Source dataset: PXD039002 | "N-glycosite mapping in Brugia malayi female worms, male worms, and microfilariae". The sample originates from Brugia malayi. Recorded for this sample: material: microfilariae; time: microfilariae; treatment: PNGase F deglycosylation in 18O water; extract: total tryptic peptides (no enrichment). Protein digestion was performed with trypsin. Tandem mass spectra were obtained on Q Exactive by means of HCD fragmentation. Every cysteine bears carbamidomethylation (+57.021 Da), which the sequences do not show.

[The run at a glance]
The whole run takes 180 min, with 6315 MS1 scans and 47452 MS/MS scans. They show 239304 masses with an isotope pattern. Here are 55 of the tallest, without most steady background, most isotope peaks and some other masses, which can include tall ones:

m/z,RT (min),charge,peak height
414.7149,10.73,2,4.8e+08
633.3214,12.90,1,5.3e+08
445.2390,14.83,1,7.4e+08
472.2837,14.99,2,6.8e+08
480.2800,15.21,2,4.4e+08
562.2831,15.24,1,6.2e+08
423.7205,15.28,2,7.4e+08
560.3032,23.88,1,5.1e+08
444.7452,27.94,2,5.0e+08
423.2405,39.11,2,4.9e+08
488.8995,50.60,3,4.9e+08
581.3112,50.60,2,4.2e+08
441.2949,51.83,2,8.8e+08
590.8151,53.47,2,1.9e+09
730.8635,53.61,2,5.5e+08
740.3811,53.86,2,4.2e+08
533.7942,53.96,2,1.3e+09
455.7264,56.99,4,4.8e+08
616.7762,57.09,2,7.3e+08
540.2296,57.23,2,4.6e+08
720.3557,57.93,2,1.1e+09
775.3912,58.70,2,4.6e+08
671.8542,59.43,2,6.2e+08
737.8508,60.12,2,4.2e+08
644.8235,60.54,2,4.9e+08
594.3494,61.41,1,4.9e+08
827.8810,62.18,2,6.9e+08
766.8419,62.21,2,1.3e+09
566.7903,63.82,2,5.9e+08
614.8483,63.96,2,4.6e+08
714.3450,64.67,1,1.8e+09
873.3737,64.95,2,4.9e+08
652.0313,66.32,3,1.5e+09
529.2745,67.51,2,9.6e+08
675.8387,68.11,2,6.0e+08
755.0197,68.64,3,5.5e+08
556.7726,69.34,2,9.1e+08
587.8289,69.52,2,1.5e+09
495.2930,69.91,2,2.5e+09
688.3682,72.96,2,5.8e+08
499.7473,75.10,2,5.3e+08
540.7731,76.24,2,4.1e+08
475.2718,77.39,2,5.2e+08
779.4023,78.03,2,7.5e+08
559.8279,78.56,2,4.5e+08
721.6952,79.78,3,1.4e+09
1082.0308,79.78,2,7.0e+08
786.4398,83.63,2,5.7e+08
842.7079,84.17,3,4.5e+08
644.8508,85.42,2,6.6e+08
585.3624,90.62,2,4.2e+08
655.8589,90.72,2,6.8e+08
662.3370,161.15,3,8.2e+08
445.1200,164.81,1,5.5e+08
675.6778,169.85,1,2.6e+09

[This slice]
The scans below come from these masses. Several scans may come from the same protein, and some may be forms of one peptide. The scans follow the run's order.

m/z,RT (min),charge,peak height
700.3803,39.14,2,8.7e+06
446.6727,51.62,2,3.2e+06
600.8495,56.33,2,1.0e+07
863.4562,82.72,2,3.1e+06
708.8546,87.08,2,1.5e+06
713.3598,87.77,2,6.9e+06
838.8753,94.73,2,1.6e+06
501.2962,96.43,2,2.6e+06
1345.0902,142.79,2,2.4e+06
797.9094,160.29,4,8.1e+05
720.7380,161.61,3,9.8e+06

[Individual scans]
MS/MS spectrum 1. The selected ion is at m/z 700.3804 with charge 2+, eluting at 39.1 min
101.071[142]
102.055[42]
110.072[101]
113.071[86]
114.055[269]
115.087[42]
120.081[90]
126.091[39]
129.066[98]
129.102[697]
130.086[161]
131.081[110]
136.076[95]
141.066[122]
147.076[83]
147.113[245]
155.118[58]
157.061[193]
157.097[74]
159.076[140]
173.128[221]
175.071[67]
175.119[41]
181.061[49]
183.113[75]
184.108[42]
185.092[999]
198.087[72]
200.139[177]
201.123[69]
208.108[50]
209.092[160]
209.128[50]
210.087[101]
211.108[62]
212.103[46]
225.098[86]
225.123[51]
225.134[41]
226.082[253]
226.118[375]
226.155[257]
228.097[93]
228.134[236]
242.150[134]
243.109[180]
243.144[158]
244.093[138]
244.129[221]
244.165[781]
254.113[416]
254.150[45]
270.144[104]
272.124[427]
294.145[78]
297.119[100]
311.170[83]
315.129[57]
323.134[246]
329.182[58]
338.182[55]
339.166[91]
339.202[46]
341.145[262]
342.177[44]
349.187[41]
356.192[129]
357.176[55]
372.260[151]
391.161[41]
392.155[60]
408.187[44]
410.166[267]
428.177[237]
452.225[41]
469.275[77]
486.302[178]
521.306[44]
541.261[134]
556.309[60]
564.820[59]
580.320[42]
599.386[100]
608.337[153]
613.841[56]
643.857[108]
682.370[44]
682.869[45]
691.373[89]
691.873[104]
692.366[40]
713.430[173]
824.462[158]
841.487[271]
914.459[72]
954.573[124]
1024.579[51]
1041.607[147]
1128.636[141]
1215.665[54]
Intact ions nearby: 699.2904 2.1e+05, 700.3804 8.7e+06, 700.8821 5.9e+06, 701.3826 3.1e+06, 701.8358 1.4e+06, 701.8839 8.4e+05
Ions assigned: immonium Q at 101.071; b1 at 114.055; y1-H2O at 129.102; y1-NH3 at 130.086; int(AS-CO) at 131.081; int(AS-H2O) at 141.066; int(SS-CO) at 147.076; y1 at 147.113; int(SS-H2O) at 157.061; a2 at 157.097; int(AS) at 159.076; int(SI-CO) at 173.128; int(SS) at 175.071; int(SI-H2O) at 183.113; b2 at 185.092; int(NL-CO) at 200.139; int(SI) at 201.123; y2-H2O at 226.155; int(NL) at 228.134; int(IQ) at 242.150; int(QN) at 243.109; int(NK) at 243.144; a3 at 244.129; y2 at 244.165; b3-H2O at 254.113; b3 at 272.124; int(SIQ-H2O) at 311.170; int(SIQ) at 329.182; b4-H2O at 341.145; int(NLN) at 342.177; int(IQN) at 356.192; y3 at 372.260; b5-H2O at 428.177; y4-NH3 at 469.275; y4 at 486.302; y9^2 at 521.306; b6-H2O at 541.261; y10-NH3^2 at 556.309; y10^2 at 564.820; y5 at 599.386; y11^2 at 608.337; y12^2 at 643.857; parent-H2O^2 at 691.373; parent-NH3^2 at 691.873; y6 at 713.430; y7-NH3 at 824.462; y7 at 841.487; b9 at 914.459; y8 at 954.573; y9-NH3 at 1024.579; y9 at 1041.607; y10 at 1128.636; y11 at 1215.665
Candidates, best first:
* (ac)-AASSSIQNLNKPK 0.99
From: Mannosyltransferase (bma-pigb-1, A0A0H5S0C3)

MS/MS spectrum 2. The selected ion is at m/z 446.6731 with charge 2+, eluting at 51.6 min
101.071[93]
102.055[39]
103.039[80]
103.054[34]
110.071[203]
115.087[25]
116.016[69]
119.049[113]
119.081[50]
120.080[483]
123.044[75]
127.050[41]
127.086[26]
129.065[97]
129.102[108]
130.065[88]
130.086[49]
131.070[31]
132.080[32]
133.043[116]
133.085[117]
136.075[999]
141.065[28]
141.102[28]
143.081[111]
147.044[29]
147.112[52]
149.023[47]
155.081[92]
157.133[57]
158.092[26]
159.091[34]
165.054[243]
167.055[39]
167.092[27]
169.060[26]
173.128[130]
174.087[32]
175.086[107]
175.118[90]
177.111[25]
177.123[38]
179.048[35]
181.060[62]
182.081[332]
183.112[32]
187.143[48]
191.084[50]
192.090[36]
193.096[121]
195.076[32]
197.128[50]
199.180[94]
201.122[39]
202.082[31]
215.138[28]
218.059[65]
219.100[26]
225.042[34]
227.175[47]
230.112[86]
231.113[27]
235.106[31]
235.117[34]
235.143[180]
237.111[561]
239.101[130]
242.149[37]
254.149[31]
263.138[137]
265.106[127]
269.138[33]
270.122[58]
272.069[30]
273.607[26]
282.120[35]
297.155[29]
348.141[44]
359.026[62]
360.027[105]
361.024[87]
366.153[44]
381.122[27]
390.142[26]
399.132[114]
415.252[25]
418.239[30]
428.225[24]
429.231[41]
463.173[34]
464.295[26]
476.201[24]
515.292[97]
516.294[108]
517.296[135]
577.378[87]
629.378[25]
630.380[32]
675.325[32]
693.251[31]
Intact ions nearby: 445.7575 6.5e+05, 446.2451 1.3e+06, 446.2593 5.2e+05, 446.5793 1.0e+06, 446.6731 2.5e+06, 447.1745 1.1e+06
Ions assigned: none made
Candidates, best first: no reliable match

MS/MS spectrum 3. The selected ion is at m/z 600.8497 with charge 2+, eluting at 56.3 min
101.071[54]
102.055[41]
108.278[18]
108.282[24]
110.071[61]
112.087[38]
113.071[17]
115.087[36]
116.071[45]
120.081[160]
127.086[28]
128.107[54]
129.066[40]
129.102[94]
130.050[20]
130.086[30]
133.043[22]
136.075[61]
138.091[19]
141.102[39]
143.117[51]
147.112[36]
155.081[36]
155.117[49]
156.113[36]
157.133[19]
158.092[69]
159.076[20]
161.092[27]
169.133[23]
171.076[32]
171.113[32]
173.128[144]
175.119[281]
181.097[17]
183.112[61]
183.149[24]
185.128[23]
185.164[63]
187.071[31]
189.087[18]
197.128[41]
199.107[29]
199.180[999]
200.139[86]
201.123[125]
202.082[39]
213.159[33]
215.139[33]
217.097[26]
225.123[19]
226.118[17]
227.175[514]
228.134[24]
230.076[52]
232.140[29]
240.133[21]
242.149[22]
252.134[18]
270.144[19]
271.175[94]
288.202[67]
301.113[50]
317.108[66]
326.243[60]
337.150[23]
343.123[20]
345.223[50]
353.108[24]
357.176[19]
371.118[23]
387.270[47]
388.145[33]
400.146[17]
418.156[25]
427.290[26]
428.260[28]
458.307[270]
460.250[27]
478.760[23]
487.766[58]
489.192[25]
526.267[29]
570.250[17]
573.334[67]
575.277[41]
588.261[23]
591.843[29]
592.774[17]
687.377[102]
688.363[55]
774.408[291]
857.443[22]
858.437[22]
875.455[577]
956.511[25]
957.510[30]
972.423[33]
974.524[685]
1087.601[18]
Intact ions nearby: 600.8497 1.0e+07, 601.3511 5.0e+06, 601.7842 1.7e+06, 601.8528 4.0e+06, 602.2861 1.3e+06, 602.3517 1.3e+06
Ions assigned: immonium R-NH3 at 112.087; int(AV-CO) at 143.117; y1-NH3 at 158.092; int(DA-CO) at 159.076; int(TS-CO) at 161.092; int(TS-H2O) at 171.076; int(AV) at 171.113; int(VT-CO) at 173.128; y1 at 175.119; int(VT-H2O) at 183.112; int(IV-CO) at 185.164; int(DA) at 187.071; int(TS) at 189.087; a2 at 199.180; int(VT) at 201.123; int(SN) at 202.082; int(IV) at 213.159; b2 at 227.175; int(ND) at 230.076; y2-NH3 at 271.175; y2 at 288.202; int(NDA) at 301.113; int(SND) at 317.108; b3 at 326.243; y3 at 387.270; int(SNDA) at 388.145; int(TSND) at 418.156; b4 at 427.290; y4 at 458.307; y9-H2O^2 at 478.760; y9^2 at 487.766; y5 at 573.334; parent-H2O^2 at 591.843; y6 at 687.377; y7 at 774.408; y8-H2O at 857.443; y8 at 875.455; y9-H2O at 956.511; y9-H2O 13C at 957.510; y9 at 974.524; y10 at 1087.601
Candidates, best first:
* LIVTSNDAVLR 0.99
From: Beta-hexosaminidase (Bma-hex-1, A0A4E9EV86)

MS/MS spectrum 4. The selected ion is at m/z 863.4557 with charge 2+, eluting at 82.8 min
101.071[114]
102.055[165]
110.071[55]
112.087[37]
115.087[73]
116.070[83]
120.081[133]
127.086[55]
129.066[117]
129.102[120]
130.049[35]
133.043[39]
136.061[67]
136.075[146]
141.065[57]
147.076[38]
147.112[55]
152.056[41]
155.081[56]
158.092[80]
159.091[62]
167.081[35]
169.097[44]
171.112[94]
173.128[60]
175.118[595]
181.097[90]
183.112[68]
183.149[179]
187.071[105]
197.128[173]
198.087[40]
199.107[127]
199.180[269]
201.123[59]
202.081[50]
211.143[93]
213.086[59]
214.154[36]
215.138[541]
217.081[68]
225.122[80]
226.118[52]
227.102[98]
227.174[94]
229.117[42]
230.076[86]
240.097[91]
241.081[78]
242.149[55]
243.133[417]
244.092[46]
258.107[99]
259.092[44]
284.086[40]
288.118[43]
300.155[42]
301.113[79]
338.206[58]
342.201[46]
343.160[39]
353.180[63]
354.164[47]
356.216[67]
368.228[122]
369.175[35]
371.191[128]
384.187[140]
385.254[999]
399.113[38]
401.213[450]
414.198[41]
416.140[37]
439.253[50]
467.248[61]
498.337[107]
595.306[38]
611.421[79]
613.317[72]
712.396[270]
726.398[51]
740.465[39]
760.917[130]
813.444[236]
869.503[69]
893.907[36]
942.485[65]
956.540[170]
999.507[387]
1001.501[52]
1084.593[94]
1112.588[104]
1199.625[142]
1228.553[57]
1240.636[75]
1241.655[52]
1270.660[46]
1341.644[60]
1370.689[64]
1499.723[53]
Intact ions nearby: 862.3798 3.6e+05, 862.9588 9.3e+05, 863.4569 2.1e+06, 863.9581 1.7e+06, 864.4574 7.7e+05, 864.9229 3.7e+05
Ions assigned: immonium Q at 101.071; immonium E at 102.055; immonium R-NH3 at 112.087; y1-NH3 at 158.092; y1 at 175.118; a2 at 199.180; b2 at 227.174; int(DNA) at 301.113; b3 at 342.201; int(LDN) at 343.160; y3-NH3 at 368.228; y3 at 385.254; int(LDNA) at 414.198; int(DNAD) at 416.140; y4 at 498.337; y5 at 611.421; y6 at 740.465; y7 at 869.503; y8 at 956.540; y9 at 1084.593; y10 at 1199.625; b11 at 1228.553; y11 at 1270.660; b12 at 1341.644; y13 at 1499.723
Candidates, best first:
* ILDNADQSEELIPIR 0.99
From: BMA-SNFC-5 (bma-snfc-5, A0A0J9Y1C7)
Likely co-fragmented peptide: EILEQLGETPTLPER (2+, m/z 862.96): b2 at 243.133; b3 at 356.216; y3 at 401.213; b5 at 613.317; y6 at 712.396; b6 at 726.398; y7 at 813.444; y8 at 942.485; y9 at 999.507; y10 at 1112.588

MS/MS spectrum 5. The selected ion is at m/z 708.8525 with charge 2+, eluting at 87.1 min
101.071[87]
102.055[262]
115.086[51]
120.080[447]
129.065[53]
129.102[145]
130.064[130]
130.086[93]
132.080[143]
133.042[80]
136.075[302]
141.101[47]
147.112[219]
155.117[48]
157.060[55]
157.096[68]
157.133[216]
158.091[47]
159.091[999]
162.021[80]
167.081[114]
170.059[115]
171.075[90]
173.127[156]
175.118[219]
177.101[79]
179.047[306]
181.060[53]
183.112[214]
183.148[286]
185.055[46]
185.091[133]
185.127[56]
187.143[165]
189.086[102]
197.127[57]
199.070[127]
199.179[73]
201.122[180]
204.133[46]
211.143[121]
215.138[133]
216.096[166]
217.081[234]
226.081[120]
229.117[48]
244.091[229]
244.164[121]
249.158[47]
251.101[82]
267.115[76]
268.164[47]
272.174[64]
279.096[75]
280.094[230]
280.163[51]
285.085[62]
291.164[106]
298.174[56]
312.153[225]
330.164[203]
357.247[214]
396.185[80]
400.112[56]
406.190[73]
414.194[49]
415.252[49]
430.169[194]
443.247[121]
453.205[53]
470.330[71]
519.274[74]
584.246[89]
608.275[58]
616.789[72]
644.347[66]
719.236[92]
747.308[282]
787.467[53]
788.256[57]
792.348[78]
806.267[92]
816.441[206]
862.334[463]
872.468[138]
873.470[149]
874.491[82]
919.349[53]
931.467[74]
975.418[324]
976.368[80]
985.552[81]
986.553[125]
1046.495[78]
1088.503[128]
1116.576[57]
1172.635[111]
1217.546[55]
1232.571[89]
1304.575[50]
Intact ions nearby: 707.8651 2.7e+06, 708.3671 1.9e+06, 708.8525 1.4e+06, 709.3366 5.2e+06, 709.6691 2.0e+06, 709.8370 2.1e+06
Ions assigned: y1-H2O at 129.102; y1-NH3 at 130.086; y1 at 147.112; a2 at 157.133; immonium W at 159.091; b2 at 185.127; y2 at 204.133; y3 at 291.164; y4 at 406.190; y5 at 519.274; y11-NH3^2 at 608.275; y11^2 at 616.789; y8 at 816.441; y9 at 931.467; y10 at 1046.495; y11 at 1232.571
Candidates, best first:
* AIWDDPSLLDSGK 0.99
From: Bm2317, isoform a (Bm2317, A0A0K0J5E7)
Likely co-fragmented peptide: NEWISEADLPIK (2+, m/z 707.86): b2 at 244.091; y3 at 357.247; b3 at 430.169; y4 at 470.330; y8 at 872.468; y9 at 985.552

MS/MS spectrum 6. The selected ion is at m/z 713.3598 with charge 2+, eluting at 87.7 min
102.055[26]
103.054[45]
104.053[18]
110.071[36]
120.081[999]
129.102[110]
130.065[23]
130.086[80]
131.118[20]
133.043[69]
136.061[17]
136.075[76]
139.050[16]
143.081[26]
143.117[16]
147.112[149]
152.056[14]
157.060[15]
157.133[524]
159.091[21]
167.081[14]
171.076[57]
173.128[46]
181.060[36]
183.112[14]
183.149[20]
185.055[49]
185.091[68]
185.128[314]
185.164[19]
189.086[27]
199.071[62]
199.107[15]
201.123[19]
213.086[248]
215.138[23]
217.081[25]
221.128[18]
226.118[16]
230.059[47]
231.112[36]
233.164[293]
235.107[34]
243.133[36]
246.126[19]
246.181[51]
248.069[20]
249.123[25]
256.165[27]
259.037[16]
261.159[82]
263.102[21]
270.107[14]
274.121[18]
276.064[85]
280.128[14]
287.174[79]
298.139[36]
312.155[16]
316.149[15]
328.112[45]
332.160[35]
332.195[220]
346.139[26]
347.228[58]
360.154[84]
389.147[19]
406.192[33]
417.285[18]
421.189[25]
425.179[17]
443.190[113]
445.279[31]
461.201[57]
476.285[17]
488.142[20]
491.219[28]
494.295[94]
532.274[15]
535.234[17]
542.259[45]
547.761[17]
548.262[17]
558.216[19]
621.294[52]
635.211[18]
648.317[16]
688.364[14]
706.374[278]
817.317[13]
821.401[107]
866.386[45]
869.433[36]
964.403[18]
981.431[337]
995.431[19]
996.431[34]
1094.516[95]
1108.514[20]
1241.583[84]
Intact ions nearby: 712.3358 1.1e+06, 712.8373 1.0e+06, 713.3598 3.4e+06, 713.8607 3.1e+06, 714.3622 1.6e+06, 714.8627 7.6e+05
Ions assigned: immonium F at 120.081; y1-H2O at 129.102; y1-NH3 at 130.086; immonium C(cam) at 133.043; y1 at 147.112; a2 at 157.133; int(TV-CO) at 173.128; int(TV-H2O) at 183.112; int(DP-CO) at 185.091; b2 at 185.128; int(TV) at 201.123; int(DP) at 213.086; int(FT-CO) at 221.128; int(FT-H2O) at 231.112; int(IF-CO) at 233.164; int(DF-CO) at 235.107; int(IC-CO) at 246.126; y2 at 246.181; int(CD-CO) at 248.069; int(FT) at 249.123; int(IF) at 261.159; int(DF) at 263.102; int(IC) at 274.121; int(CD) at 276.064; int(DPD) at 328.112; b3 at 332.195; y3 at 347.228; int(PDF) at 360.154; int(ICD) at 389.147; a4 at 417.285; int(FIC) at 421.189; b4 at 445.279; int(PDFT) at 461.201; y4-H2O at 476.285; int(CDPD) at 488.142; y8^2 at 491.219; y4 at 494.295; y9^2 at 547.761; y9^2 13C at 548.262; y10^2 at 621.294; y6-H2O at 688.364; y6 at 706.374; y7 at 821.401; y8-NH3 at 964.403; y8 at 981.431; y9 at 1094.516; y10 at 1241.583
Candidates, best first:
* AIFICDPDFTVK 0.99
From: Bm9263 (Bm9263, A0A0K0JYN6)
Likely co-fragmented peptide: ESVLESMLEGSDK (2+, m/z 712.34): b2 at 217.081; b3 at 316.149; y4 at 406.192; y5 at 535.234; y6 at 648.317; y8 at 866.386; y9 at 995.431; y10 at 1108.514

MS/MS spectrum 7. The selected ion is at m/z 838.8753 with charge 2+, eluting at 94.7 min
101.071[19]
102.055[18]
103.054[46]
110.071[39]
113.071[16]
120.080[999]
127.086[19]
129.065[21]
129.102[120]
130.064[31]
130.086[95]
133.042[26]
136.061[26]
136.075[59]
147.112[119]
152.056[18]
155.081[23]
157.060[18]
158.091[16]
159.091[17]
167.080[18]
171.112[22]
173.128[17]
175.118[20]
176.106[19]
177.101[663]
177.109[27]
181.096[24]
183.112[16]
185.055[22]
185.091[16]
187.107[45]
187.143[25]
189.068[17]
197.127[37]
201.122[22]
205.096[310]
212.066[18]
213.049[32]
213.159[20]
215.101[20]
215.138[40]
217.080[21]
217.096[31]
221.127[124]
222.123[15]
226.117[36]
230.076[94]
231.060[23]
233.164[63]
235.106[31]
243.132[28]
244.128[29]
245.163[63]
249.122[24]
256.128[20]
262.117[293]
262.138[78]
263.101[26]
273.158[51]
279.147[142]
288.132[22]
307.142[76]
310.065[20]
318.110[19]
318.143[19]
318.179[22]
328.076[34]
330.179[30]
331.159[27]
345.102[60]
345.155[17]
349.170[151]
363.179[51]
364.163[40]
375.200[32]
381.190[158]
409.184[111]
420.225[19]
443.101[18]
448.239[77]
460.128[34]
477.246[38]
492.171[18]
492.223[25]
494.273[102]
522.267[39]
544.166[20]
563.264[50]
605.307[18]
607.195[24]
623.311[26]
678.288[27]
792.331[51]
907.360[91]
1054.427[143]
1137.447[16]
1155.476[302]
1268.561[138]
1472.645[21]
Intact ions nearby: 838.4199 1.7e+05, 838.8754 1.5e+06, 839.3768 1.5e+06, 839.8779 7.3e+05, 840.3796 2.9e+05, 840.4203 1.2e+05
Ions assigned: immonium F at 120.080; y1-H2O at 129.102; y1-NH3 at 130.086; y1 at 147.112; a2 at 177.101; int(VS) at 187.107; int(IT-CO) at 187.143; int(IT-H2O) at 197.127; b2 at 205.096; int(DV) at 215.101; int(IT) at 215.138; int(TF-CO) at 221.127; int(DN) at 230.076; int(DD) at 231.060; int(FD-CO) at 235.106; y2-H2O at 244.128; int(TF) at 249.122; b3 at 262.117; y2 at 262.138; int(FD) at 263.101; int(GFI) at 318.179; y3-H2O at 331.159; int(DND) at 345.102; y3 at 349.170; a4 at 381.190; b4 at 409.184; y4 at 448.239; int(DNDD) at 460.128; int(FDND) at 492.171; a5 at 494.273; b5 at 522.267; y5 at 563.264; b6-H2O at 605.307; b6 at 623.311; y6 at 678.288; y7 at 792.331; y8 at 907.360; y9 at 1054.427; y10 at 1155.476; y11 at 1268.561; y13 at 1472.645
Candidates, best first:
* GFGFITFDNDDVSDK 0.99
From: RNA binding protein, putative (Bma-msi-1, A0A4E9F678)

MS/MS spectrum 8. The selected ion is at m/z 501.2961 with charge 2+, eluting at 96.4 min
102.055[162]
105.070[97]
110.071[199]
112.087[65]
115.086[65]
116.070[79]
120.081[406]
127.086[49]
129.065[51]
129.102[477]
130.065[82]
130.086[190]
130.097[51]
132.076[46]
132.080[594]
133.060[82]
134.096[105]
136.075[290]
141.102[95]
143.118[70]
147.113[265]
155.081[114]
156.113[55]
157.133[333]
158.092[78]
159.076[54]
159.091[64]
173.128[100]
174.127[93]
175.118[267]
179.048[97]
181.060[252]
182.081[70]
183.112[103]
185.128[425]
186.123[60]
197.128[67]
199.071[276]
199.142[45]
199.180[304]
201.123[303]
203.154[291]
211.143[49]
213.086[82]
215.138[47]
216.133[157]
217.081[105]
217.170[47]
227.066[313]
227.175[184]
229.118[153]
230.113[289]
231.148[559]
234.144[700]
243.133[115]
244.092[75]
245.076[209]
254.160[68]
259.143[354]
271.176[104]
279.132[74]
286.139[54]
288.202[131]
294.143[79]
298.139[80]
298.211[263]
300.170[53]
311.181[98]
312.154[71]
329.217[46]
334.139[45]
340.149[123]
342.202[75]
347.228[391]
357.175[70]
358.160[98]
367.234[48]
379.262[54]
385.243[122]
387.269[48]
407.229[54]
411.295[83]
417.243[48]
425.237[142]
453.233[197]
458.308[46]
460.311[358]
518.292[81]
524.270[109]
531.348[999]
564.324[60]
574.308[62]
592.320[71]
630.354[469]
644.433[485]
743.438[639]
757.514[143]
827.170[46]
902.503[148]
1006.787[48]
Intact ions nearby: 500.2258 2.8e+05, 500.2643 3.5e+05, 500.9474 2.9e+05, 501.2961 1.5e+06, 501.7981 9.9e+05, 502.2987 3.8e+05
Ions assigned: a1 at 102.055; y1-H2O at 129.102; y1-NH3 at 130.086; y1 at 147.113; y2-H2O at 216.133; a2 at 217.081; b2-H2O at 227.066; y2 at 234.144; b2 at 245.076; int(LLA) at 298.211; y3-H2O at 329.217; b3-H2O at 340.149; int(DLL) at 342.202; y3 at 347.228; b3 at 358.160; y7^2 at 379.262; int(ALLS) at 385.243; int(LLAL) at 411.295; b4-H2O at 453.233; y4 at 460.311; b5-H2O at 524.270; y5 at 531.348; y6 at 644.433; y7 at 757.514
Candidates, best first:
* EDLLALLSK 0.99
From: Bm2317, isoform a (Bm2317, A0A0K0J5E7)

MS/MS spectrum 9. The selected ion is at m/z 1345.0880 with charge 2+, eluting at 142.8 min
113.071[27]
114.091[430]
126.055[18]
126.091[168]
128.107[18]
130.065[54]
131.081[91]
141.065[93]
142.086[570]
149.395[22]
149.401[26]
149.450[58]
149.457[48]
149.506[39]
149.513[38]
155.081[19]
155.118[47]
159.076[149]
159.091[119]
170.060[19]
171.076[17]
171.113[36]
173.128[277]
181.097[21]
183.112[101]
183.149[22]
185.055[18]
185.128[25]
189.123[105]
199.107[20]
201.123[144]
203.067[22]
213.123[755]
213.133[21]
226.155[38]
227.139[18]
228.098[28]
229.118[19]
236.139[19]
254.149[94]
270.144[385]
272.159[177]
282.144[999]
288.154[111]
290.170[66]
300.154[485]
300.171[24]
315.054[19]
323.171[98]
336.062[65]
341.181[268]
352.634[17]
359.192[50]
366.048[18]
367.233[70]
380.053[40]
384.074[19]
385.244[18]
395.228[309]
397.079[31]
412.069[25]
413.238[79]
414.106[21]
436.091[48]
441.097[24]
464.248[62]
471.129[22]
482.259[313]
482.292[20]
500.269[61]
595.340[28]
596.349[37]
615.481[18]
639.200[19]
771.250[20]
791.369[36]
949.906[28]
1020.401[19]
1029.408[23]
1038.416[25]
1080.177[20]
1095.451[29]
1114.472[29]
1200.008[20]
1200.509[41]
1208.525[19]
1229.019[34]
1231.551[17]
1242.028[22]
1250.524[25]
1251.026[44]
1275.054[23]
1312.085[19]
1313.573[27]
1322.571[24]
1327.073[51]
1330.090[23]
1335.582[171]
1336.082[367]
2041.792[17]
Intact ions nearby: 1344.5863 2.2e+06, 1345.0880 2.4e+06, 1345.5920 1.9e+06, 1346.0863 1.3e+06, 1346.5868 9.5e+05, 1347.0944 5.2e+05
Ions assigned: none made
Candidates, best first: no reliable match

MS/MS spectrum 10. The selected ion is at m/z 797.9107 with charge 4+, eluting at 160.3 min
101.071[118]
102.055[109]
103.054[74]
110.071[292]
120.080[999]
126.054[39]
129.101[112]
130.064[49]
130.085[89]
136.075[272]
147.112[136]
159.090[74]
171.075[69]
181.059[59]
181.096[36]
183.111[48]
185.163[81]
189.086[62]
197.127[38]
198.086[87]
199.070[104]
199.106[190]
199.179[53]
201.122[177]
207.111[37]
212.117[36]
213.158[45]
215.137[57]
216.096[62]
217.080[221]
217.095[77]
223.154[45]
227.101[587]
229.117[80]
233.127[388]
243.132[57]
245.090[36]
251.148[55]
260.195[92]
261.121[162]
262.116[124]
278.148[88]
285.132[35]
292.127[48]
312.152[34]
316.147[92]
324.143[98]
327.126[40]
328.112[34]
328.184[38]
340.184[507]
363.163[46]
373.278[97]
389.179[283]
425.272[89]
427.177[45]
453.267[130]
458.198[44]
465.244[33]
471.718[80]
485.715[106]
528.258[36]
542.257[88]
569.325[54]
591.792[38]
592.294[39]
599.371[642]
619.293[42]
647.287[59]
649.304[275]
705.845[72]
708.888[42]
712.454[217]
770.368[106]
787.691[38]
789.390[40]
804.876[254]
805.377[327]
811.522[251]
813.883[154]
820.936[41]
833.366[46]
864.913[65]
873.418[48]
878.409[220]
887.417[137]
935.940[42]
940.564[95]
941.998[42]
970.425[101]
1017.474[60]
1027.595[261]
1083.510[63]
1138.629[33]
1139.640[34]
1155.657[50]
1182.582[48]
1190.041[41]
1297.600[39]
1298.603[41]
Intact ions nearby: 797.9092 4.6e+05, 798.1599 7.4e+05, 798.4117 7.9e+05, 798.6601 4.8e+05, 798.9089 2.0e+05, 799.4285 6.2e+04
Ions assigned: immonium Q at 101.071; immonium E at 102.055; immonium H at 110.071; immonium F at 120.080; y1-H2O at 129.101; y1-NH3 at 130.085; immonium Y at 136.075; y1 at 147.112; immonium W at 159.090; int(IV-CO) at 185.163; int(ES-CO) at 189.086; int(NT-H2O) at 198.086; int(ES-H2O) at 199.070; int(PE-CO) at 199.106; int(DI-CO) at 201.122; int(IV) at 213.158; int(IE-CO) at 215.137; int(NT) at 216.096; int(ES) at 217.080; int(HI-CO) at 223.154; int(PE) at 227.101; int(DI) at 229.117; int(PY-CO) at 233.127; int(IE) at 243.132; b2-NH3 at 245.090; int(HI) at 251.148; y2 at 260.195; int(PY) at 261.121; b2 at 262.116; int(FH) at 285.132; int(YQ) at 292.127; int(SEV) at 316.147; b7^3 at 324.143; int(IVD) at 328.184; int(IPE) at 340.184; b3 at 363.163; y3 at 373.278; int(PYQ) at 389.179; int(IPEL) at 453.267; int(HIVD) at 465.244; b7^2 at 485.715; b8^2 at 542.257; y10-H2O^2 at 569.325; b9^2 at 591.792; b9^2 13C at 592.294; y5 at 599.371; a5 at 619.293; b5 at 647.287; b10^2 at 649.304; b11^2 at 705.845; y6 at 712.454; b12^2 at 770.368; b13-H2O^2 at 804.876; a6 at 805.377; y7 at 811.522; b13^2 at 813.883; b6 at 833.366; b14-H2O^2 at 878.409; b14^2 at 887.417; b15^2 at 935.940; y8 at 940.564; b7 at 970.425; b16^2 at 1017.474; y9 at 1027.595; b8 at 1083.510; y10-NH3 at 1138.629; y10-NH3 13C at 1139.640; y10 at 1155.657; b9 at 1182.582; b10 at 1297.600; b10 13C at 1298.603
Candidates, best first:
* FNTFHWHIVDIESFPYQSEVIPELIK 0.99
From: Beta-hexosaminidase (Bma-hex-1, A0A4E9EV86)

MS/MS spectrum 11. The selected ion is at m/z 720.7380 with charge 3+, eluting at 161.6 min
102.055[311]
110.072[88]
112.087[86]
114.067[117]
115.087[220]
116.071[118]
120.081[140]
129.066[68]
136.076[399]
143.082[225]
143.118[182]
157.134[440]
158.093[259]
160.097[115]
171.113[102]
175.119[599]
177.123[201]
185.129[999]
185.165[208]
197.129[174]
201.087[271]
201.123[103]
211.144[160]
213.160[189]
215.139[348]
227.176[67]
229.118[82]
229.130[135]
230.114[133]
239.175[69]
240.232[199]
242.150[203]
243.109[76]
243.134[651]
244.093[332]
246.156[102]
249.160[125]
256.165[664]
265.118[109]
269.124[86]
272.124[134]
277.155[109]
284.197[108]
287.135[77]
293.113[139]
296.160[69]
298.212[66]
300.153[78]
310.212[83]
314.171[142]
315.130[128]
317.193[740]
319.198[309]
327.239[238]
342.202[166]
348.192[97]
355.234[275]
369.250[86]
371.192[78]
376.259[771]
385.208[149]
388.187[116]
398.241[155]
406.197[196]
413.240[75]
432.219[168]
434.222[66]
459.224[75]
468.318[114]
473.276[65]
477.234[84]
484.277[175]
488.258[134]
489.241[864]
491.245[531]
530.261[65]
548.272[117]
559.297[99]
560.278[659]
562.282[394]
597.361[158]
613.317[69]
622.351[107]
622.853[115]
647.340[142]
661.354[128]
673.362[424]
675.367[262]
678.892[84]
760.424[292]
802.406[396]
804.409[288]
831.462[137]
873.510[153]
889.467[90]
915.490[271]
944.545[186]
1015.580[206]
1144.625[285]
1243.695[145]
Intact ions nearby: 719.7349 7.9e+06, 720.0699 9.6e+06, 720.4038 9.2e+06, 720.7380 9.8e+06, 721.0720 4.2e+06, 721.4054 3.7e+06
Ions assigned: none made
Candidates, best first: unknown

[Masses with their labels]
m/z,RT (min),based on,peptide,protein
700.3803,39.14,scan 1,(ac)-AASSSIQNLNKPK,bma-pigb-1
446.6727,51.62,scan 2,unknown,-
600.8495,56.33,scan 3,LIVTSNDAVLR,Bma-hex-1
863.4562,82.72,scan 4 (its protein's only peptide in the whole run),ILDNADQSEELIPIR,bma-snfc-5 (rests on one peptide)
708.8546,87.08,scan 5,AIWDDPSLLDSGK,"Bm2317, isoform a (A0A0K0J5E7)"
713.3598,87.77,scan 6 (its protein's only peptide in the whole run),AIFICDPDFTVK,Bm9263 (A0A0K0JYN6) (rests on one peptide)
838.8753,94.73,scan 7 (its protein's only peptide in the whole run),GFGFITFDNDDVSDK,Bma-msi-1 (rests on one peptide)
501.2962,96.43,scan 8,EDLLALLSK,"Bm2317, isoform a (A0A0K0J5E7)"
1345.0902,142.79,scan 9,unknown,-
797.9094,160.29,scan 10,FNTFHWHIVDIESFPYQSEVIPELIK,Bma-hex-1
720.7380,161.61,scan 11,unknown,-

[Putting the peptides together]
- Scans 3 and 10: 2 peptides of Beta-hexosaminidase (Bma-hex-1, A0A4E9EV86). These scans cover residues 129-139 and 206-231 of its 548 residues.
- Scans 5 and 8: 2 peptides of Bm2317, isoform a (Bm2317, A0A0K0J5E7). These scans cover residues 67-75 and 883-895 of its 1084 residues.